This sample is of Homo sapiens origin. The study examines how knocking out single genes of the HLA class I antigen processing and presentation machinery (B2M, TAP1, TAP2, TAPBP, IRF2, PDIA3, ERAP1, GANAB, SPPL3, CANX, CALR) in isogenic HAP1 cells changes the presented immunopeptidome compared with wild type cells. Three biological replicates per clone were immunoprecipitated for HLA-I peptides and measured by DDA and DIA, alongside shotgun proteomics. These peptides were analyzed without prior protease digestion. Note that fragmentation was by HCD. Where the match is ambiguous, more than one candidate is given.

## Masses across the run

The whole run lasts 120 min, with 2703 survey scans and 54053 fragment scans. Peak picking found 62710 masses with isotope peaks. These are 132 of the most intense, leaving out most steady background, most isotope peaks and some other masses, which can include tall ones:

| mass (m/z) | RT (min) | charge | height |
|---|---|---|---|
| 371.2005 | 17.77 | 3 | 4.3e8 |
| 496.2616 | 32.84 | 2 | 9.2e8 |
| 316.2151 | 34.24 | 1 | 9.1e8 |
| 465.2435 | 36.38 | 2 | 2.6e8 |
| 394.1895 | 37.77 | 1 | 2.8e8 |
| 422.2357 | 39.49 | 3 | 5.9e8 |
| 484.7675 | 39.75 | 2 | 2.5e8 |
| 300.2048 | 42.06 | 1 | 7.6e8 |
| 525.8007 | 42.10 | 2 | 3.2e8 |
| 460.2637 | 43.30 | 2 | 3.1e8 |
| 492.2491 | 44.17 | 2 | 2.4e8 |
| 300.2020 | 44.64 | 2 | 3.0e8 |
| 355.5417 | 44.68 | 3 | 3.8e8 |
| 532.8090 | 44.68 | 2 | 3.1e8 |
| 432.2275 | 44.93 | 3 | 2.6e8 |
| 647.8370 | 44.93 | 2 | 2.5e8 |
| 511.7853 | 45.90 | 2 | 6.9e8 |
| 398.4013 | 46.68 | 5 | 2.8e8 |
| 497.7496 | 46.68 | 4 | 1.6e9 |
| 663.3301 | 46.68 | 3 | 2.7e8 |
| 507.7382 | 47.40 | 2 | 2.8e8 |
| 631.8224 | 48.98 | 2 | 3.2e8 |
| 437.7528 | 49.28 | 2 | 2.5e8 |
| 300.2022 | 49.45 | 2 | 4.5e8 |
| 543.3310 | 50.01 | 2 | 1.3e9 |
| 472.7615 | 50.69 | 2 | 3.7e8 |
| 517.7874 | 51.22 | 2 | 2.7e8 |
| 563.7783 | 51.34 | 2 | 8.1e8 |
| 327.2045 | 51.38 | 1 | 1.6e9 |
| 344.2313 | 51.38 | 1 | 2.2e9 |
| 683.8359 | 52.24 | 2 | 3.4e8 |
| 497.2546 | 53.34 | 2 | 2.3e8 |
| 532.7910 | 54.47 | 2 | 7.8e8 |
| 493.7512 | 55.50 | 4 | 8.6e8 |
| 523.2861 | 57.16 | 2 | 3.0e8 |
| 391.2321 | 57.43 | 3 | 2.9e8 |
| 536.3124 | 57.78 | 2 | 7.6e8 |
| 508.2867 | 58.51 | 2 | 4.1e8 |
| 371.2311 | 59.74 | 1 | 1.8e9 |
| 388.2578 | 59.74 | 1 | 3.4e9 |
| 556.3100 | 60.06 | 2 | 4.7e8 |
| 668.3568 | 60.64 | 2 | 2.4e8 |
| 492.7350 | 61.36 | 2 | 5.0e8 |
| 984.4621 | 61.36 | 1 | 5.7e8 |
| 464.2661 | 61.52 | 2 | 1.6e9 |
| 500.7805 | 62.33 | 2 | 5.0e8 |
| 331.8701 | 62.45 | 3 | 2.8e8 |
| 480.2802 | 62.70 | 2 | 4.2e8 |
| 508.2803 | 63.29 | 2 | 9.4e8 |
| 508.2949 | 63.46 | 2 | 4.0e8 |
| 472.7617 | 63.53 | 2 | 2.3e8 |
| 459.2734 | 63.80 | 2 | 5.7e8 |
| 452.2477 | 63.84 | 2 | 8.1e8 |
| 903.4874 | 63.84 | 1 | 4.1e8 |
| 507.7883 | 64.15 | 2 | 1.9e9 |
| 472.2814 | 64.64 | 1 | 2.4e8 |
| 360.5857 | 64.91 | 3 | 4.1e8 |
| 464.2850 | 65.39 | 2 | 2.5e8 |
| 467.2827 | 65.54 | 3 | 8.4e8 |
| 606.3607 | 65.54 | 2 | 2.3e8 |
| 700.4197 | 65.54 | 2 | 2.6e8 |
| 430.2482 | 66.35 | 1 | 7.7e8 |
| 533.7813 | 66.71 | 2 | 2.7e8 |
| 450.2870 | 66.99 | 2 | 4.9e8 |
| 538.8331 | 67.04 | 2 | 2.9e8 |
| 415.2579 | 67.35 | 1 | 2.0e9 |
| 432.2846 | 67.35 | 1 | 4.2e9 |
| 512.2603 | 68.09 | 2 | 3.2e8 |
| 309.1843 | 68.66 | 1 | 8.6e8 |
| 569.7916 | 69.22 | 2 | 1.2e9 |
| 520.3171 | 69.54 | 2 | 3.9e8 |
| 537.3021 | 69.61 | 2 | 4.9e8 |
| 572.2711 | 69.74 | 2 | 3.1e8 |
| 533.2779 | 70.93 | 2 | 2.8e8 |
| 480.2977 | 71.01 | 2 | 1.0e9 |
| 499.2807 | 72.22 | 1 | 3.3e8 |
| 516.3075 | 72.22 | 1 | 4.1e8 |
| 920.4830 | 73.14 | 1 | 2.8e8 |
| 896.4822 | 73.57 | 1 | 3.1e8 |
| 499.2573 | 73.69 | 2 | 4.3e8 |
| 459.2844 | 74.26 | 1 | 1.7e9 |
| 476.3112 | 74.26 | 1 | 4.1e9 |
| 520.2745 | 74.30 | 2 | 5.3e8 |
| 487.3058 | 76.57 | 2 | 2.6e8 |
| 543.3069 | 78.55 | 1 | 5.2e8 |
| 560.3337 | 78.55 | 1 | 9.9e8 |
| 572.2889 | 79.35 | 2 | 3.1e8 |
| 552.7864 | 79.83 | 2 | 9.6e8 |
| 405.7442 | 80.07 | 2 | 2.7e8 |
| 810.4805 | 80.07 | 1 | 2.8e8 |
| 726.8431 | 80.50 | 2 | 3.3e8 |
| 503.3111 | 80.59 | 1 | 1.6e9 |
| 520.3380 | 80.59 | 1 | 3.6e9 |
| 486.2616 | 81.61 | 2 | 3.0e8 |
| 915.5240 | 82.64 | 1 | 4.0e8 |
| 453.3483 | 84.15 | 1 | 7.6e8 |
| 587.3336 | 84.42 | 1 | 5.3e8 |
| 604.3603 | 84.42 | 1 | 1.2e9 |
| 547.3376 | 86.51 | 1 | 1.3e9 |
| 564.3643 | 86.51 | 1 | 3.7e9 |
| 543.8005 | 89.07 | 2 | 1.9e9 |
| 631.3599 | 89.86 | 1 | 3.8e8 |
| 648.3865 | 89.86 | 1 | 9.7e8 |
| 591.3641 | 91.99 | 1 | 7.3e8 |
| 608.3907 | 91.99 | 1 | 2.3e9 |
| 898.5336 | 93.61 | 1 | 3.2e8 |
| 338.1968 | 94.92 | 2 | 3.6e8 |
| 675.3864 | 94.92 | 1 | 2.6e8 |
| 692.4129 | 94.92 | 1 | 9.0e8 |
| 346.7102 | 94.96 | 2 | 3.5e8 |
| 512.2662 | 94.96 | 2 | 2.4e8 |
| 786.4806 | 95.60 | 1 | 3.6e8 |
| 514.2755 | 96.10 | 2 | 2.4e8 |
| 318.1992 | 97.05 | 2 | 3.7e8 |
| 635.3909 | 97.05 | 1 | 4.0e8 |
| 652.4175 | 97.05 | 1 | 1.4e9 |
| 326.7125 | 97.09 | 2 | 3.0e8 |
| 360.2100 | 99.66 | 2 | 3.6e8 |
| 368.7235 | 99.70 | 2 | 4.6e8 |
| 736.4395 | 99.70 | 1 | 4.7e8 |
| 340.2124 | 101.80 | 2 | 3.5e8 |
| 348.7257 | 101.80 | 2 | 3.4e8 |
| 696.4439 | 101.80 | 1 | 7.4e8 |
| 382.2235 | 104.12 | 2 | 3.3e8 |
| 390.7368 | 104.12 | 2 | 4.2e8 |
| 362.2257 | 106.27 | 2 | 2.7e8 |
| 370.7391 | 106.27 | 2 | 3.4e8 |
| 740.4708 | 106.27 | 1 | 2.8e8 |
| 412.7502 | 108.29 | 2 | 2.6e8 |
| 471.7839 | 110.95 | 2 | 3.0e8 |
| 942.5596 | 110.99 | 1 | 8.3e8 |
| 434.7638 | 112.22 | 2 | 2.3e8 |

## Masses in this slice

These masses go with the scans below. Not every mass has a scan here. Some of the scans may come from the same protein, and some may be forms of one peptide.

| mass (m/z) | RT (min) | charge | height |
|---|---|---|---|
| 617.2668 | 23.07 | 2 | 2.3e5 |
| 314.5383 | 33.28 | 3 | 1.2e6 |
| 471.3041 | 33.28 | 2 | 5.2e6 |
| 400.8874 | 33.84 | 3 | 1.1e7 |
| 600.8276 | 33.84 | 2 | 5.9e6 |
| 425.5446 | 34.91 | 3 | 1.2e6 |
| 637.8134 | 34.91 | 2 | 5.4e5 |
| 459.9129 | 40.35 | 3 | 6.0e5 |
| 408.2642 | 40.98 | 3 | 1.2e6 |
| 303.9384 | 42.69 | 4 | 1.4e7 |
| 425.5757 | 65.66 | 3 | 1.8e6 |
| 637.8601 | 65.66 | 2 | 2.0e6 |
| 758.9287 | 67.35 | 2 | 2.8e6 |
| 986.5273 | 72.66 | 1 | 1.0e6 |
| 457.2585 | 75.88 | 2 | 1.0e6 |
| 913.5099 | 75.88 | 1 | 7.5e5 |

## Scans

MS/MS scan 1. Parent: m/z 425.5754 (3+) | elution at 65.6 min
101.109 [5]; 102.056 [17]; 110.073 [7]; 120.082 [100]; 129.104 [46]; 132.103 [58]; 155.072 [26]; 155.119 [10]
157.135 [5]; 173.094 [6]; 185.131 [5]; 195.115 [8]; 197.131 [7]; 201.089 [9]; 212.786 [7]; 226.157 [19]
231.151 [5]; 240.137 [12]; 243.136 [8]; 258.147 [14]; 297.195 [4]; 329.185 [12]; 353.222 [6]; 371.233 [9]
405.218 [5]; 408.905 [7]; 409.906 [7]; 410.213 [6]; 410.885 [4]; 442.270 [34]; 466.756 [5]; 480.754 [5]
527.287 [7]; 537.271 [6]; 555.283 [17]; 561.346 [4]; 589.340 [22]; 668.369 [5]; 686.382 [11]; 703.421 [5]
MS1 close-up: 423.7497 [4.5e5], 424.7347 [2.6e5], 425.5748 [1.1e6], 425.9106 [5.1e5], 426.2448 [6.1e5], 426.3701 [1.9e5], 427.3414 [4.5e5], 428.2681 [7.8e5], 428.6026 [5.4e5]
Fragment annotation:
ion	m/z
a1+	101.109
immonium E	102.056
immonium F	120.082
y1+	132.103
internal-IA-CO	157.135
internal-AE-CO	173.094
internal-IA	185.131
internal-AE	201.089
internal-PK	226.157
b2-H2O+	240.137
y2-H2O+	243.136
b2+	258.147
internal-PKA	297.195
internal-KAE	329.185
b3-H2O+	353.222
b3+	371.233
b4+	442.270
internal-PKAEE	555.283
a5+	561.346
b5+	589.340
Top candidate: KEIAFPKAEEL
Conf.: almost certain
Protein: STAM-binding protein (STAMBP, O95630)

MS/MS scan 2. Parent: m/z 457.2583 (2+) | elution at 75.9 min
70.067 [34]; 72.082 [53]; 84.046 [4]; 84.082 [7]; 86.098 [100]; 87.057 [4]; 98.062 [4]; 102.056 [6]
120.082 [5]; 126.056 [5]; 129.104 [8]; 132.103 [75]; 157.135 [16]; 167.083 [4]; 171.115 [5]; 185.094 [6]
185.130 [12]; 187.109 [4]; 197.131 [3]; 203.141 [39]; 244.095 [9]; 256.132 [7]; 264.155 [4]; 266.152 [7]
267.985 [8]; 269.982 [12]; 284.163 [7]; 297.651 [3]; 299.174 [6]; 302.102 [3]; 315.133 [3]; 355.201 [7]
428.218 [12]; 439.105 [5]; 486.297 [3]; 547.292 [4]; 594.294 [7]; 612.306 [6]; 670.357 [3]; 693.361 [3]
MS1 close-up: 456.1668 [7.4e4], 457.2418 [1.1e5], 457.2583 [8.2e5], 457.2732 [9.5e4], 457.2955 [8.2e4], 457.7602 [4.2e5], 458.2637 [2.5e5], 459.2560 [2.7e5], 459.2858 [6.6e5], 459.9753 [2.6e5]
Fragment annotation:
ion	m/z
immonium P	70.067
immonium V	72.082
immonium E-H2O	84.046
immonium L/I	86.098
immonium N	87.057
immonium E	102.056
y1+	132.103
a2+	157.135
internal-PS-H2O	167.083
internal-VA	171.115
internal-PS	185.094
b2+	185.130
internal-SV	187.109
y2+	203.141
internal-NE	244.095
internal-PSV-H2O	266.152
internal-PSV	284.163
b3+	299.174
internal-ANE	315.133
internal-PSVA	355.201
b4+	428.218
y5+	486.297
b6-H2O+	594.294
b6+	612.306
b7-H2O+	693.361
Top candidate: LANEPSVAL
Conf.: almost certain
Protein: BLOC-1-related complex subunit 8 (BORCS8, Q96FH0)

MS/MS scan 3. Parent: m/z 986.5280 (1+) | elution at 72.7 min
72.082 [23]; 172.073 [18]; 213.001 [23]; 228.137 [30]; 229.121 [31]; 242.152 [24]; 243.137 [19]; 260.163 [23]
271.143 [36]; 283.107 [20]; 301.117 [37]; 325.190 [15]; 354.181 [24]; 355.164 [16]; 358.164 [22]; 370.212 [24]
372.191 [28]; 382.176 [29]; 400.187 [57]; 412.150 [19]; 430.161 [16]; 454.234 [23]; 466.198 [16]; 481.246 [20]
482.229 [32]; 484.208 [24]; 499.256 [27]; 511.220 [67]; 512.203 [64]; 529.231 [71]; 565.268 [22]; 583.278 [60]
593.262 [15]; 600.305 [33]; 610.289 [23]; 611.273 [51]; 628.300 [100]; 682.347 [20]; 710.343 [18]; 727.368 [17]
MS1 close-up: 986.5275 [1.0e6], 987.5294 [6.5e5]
Fragment annotation:
ion	m/z
immonium V	72.082
internal-GN	172.073
internal-VQ	228.137
b2+	229.121
y2-H2O+	242.152
y2+	260.163
internal-GNV	271.143
internal-EGN-H2O	283.107
internal-EGN	301.117
b3+	358.164
internal-GNVV	370.212
internal-EGNV	400.187
internal-EEGN	430.161
b5-H2O+	511.220
b5-NH3+	512.203
b5+	529.231
a6+	600.305
b6-H2O+	610.289
b6-NH3+	611.273
b6+	628.300
b7-NH3+	710.343
b7+	727.368
Top candidate: VEEGNVVQL
Conf.: more likely than not
Other candidates: VEGQDVVQL [less likely]; AEGAAEVVQI [less likely]
The fragments do not clearly separate these candidates.
Protein: Diacylglycerol kinase zeta (DGKZ, Q13574), if the peptide is right

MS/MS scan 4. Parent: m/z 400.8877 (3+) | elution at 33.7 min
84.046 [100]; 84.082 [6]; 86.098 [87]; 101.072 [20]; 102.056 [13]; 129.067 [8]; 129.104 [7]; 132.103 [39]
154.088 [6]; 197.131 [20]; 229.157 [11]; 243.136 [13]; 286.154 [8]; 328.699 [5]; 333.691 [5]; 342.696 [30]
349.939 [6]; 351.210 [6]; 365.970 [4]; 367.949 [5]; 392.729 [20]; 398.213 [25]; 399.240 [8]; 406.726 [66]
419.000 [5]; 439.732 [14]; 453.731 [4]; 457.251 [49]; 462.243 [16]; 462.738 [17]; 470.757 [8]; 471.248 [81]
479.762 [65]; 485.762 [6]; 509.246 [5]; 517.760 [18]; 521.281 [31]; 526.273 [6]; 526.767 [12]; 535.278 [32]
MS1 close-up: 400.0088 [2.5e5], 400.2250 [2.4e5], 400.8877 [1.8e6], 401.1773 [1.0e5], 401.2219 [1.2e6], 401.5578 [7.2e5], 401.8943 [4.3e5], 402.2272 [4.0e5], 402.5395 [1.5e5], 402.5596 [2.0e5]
Fragment annotation:
ion	m/z
immonium E-H2O	84.046
immonium L/I	86.098
immonium Q	101.072
immonium E	102.056
y1+	132.103
y2-NH3+	243.136
b2+	286.154
b5-H2O++	333.691
b5++	342.696
b6-NH3++	398.213
internal-ERL	399.240
b6++	406.726
b7-H2O++	462.243
b7-NH3++	462.738
b7++	471.248
b8-H2O++	526.273
b8-NH3++	526.767
b8++	535.278
Top candidate: RERLEQEQL
Conf.: almost certain
Protein: Protein enabled homolog (ENAH, Q8N8S7)

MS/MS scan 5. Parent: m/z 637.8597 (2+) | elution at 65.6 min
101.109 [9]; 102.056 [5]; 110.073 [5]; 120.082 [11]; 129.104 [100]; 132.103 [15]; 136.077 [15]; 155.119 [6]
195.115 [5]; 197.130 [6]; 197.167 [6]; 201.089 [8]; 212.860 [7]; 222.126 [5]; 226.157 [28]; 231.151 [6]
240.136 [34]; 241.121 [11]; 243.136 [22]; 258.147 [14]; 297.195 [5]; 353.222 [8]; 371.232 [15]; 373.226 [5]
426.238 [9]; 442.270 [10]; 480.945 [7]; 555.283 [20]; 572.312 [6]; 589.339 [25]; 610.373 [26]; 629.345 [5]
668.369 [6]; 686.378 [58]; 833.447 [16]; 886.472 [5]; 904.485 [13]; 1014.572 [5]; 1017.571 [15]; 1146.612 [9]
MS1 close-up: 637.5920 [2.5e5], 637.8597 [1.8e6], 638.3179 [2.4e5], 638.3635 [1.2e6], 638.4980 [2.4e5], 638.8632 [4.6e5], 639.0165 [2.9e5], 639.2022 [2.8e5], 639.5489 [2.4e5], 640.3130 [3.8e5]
The same neutral mass as scan 1, in a different charge state and at about the same time. The peaks in common include scan 1's b2+, b3+, b4+, b5+ and y1+.
Fragment annotation:
ion	m/z
a1+	101.109
immonium E	102.056
immonium F	120.082
y1+	132.103
internal-AE	201.089
internal-PK	226.157
b2-H2O+	240.136
b2-NH3+	241.121
y2-H2O+	243.136
b2+	258.147
internal-PKA	297.195
b3-H2O+	353.222
b3+	371.232
internal-FPK	373.226
internal-PKAE	426.238
b4+	442.270
internal-PKAEE	555.283
b10++	572.312
b5+	589.339
parent-NH3++	629.345
y7+	833.447
y8-H2O+	886.472
y8+	904.485
b9+	1014.572
y9+	1017.571
y10+	1146.612
Top candidate: KEIAFPKAEEL
Conf.: almost certain
Protein: STAM-binding protein (STAMBP, O95630)

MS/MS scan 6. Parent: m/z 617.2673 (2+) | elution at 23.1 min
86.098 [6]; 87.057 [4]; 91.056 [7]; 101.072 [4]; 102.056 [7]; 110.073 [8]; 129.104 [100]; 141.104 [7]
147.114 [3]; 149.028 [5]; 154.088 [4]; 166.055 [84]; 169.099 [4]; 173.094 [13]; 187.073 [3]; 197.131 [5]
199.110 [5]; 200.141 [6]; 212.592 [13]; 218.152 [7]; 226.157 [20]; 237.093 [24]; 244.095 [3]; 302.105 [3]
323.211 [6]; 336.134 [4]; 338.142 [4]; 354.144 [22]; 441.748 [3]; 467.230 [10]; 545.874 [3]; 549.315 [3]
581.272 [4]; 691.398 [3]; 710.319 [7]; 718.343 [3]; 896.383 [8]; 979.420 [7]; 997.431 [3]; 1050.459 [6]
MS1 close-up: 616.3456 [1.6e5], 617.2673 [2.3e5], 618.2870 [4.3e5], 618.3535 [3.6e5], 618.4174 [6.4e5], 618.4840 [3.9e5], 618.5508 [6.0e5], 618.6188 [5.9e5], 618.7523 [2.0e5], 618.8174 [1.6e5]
Fragment annotation:
ion	m/z
immonium L/I	86.098
immonium N	87.057
immonium E	102.056
immonium H	110.073
y1+	166.055
y2-CH4SO+	173.094
internal-EG	187.073
y2+	237.093
internal-NE	244.095
b3-H2O+	336.134
y3+	338.142
b3+	354.144
b4+	467.230
b5+	581.272
b6+	710.319
b8+	896.383
b9-H2O+	979.420
b9+	997.431
b10-H2O+	1050.459
Top candidate: SEHINEGETAM(ox)
Conf.: highly likely
Protein: Basigin (BSG, P35613)

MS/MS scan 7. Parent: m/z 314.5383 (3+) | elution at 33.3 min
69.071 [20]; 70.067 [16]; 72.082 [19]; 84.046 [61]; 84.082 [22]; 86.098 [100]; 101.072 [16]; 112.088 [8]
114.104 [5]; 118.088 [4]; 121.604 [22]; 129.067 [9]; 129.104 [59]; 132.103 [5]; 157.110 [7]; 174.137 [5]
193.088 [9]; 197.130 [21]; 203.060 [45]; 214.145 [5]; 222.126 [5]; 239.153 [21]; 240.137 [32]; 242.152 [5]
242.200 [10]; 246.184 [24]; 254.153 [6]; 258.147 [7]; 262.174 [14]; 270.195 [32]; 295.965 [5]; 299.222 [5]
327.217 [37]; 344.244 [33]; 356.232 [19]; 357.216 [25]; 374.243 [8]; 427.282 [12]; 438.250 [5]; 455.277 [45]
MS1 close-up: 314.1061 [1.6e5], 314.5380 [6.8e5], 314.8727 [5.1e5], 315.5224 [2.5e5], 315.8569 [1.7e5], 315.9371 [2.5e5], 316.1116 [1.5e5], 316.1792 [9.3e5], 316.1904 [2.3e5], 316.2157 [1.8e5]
Fragment annotation:
ion	m/z
immonium V	72.082
immonium Q-NH3	84.046
immonium K-NH3	84.082
immonium L/I	86.098
immonium Q	101.072
immonium R-NH3	112.088
y1+	118.088
a2+	242.200
y2+	246.184
b2+	270.195
a3+	299.222
b3+	327.217
y3-H2O+	356.232
y3-NH3+	357.216
y3+	374.243
a4+	427.282
b4-NH3+	438.250
b4+	455.277
Top candidate: RLGQIQKV
Conf.: almost certain
Protein: DNA replication ATP-dependent helicase/nuclease DNA2 (DNA2, P51530)

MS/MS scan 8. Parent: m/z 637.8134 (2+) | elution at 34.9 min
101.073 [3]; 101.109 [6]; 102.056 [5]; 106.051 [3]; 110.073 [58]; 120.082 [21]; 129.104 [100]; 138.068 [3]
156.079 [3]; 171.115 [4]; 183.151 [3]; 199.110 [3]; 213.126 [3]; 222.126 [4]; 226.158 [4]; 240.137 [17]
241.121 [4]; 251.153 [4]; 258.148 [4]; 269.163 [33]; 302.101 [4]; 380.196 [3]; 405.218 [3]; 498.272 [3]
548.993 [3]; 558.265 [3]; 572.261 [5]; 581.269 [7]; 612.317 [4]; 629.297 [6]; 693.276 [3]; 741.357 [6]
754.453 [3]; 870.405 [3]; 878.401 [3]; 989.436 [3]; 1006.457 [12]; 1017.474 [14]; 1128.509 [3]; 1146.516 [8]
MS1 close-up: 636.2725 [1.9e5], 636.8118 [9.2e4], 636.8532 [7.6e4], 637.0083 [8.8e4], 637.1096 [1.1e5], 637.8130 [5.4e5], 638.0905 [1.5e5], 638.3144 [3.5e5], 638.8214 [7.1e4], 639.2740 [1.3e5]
Fragment annotation:
ion	m/z
immonium Q	101.073
a1+	101.109
immonium E	102.056
immonium H	110.073
immonium F	120.082
b2-H2O+	240.137
b2-NH3+	241.121
y2-H2O+	251.153
b2+	258.148
y2+	269.163
y3-NH3+	380.196
b3+	405.218
y4+	498.272
b9++	572.261
y5+	612.317
parent-NH3++	629.297
y6+	741.357
y7+	870.405
b7+	878.401
b8-NH3+	989.436
b8+	1006.457
y8+	1017.474
y9-H2O+	1128.509
y9+	1146.516
Top candidate: KEFEENTQHL
Conf.: almost certain
Protein: Transmembrane protein 131-like (TMEM131L, A2VDJ0)

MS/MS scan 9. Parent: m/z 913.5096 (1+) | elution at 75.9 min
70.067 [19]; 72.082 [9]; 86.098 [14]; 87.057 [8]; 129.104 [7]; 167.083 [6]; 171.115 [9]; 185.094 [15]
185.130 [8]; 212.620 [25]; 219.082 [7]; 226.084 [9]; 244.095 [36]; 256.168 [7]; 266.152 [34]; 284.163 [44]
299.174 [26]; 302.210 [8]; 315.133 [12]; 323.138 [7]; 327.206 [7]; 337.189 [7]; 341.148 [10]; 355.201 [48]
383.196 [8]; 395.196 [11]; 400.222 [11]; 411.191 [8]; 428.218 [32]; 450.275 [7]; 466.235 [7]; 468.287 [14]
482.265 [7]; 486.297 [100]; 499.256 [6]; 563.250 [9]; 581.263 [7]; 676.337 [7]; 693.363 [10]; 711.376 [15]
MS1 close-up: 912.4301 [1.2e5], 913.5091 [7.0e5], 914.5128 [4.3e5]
Same neutral mass as scan 2, at another charge and at about the same time. Recurring here: scan 2's b2+, b3+, b4+ and y5+.
Fragment annotation:
ion	m/z
immonium P	70.067
immonium V	72.082
immonium L/I	86.098
immonium N	87.057
internal-PS-H2O	167.083
internal-VA	171.115
internal-PS	185.094
b2+	185.130
internal-NE-H2O	226.084
internal-NE	244.095
internal-PSV-H2O	266.152
internal-PSV	284.163
b3+	299.174
y3+	302.210
internal-ANE	315.133
internal-NEP-H2O	323.138
internal-NEP	341.148
internal-PSVA	355.201
a4+	400.222
b4-NH3+	411.191
b4+	428.218
y5-H2O+	468.287
y5+	486.297
b7-H2O+	693.363
b7+	711.376
Top candidate: LANEPSVAL
Conf.: about even
Other candidates: ANLEPVSLA [less likely]
The fragments do not clearly separate these candidates.
Protein: BLOC-1-related complex subunit 8 (BORCS8, Q96FH0), if the peptide is right

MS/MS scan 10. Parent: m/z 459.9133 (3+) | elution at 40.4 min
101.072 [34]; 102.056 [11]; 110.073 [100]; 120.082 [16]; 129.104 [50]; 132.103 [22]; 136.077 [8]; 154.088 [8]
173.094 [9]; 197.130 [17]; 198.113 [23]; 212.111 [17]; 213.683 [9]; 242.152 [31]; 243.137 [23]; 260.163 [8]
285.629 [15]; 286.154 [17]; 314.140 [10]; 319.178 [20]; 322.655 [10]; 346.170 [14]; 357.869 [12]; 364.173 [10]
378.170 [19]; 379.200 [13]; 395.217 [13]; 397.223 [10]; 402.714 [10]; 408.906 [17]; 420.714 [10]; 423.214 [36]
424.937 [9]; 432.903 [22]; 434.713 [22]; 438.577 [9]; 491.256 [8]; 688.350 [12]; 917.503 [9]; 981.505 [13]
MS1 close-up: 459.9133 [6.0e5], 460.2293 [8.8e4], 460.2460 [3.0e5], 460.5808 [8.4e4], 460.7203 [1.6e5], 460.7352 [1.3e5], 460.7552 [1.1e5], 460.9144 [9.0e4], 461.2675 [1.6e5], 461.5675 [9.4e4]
Fragment annotation:
ion	m/z
immonium Q	101.072
immonium E	102.056
immonium H	110.073
y1+	132.103
b3++	212.111
y2-H2O+	242.152
y2-NH3+	243.137
y2+	260.163
b4++	285.629
b2+	286.154
b5++	314.140
y8+++	319.178
b6++	378.170
a3+	395.217
y3+	397.223
b3+	423.214
b7++	434.713
parent-CH4SO+++	438.577
b8++	491.256
b8-CH4SO+	917.503
b8+	981.505
Top candidate: REHM(ox)GQLLHQL
Conf.: almost certain
Protein: Eukaryotic translation initiation factor 4 gamma 1 (EIF4G1, Q04637)

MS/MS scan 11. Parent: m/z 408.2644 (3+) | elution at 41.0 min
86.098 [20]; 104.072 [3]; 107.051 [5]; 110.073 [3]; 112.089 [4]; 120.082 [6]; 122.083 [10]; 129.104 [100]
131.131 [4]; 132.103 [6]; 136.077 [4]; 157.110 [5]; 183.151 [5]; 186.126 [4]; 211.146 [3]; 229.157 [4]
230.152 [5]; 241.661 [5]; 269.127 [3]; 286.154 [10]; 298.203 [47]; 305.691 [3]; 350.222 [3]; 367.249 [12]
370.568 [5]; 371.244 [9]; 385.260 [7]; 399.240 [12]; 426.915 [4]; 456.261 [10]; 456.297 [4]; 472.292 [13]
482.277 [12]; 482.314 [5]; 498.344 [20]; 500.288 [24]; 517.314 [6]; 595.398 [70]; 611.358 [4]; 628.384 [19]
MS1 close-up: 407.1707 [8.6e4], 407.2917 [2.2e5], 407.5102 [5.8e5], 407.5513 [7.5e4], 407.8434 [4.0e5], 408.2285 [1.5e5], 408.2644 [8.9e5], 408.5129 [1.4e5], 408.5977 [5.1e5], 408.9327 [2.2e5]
Fragment annotation:
ion	m/z
immonium L/I	86.098
immonium R-NH3	112.089
y1+	132.103
y2-H2O+	211.146
y2+	229.157
internal-TK	230.152
b2-NH3+	269.127
b2+	286.154
y5++	298.203
b5-H2O++	305.691
y3-H2O+	367.249
a3+	371.244
y3+	385.260
b3+	399.240
a4+	472.292
b4-H2O+	482.277
y4+	498.344
b4+	500.288
y5+	595.398
b5-NH3+	611.358
b5+	628.384
Top candidate: REITKPLRPL
Conf.: almost certain
Protein: Eukaryotic translation initiation factor 4 gamma 1 (EIF4G1, Q04637)

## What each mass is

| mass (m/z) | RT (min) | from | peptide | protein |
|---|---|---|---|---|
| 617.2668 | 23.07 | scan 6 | SEHINEGETAM(ox) | BSG |
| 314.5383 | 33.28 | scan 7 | RLGQIQKV | DNA2 |
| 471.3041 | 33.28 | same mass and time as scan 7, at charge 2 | RLGQIQKV | DNA2 |
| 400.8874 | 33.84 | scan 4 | RERLEQEQL | ENAH |
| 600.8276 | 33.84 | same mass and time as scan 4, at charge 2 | RERLEQEQL | ENAH |
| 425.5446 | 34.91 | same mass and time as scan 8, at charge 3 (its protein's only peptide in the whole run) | KEFEENTQHL | TMEM131L (rests on one peptide) |
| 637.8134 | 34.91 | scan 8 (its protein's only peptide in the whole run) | KEFEENTQHL | TMEM131L (rests on one peptide) |
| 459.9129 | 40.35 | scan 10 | REHM(ox)GQLLHQL | EIF4G1 |
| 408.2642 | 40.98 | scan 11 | REITKPLRPL | EIF4G1 |
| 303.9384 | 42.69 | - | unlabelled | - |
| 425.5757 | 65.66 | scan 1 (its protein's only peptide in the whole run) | KEIAFPKAEEL | STAMBP (rests on one peptide) |
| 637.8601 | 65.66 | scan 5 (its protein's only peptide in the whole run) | KEIAFPKAEEL | STAMBP (rests on one peptide) |
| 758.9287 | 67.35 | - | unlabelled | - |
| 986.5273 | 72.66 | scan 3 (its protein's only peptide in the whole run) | VEEGNVVQL (uncertain) | DGKZ, if the peptide is right (rests on one peptide) |
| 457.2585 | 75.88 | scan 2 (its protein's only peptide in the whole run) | LANEPSVAL | BORCS8 (rests on one peptide) |
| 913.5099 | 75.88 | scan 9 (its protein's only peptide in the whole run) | LANEPSVAL (uncertain) | BORCS8, if the peptide is right (rests on one peptide) |

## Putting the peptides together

- Scans 10 and 11: 2 peptides of Eukaryotic translation initiation factor 4 gamma 1 (EIF4G1, Q04637). These scans cover residues 1294-1304 and 1360-1369 of its 1599 residues.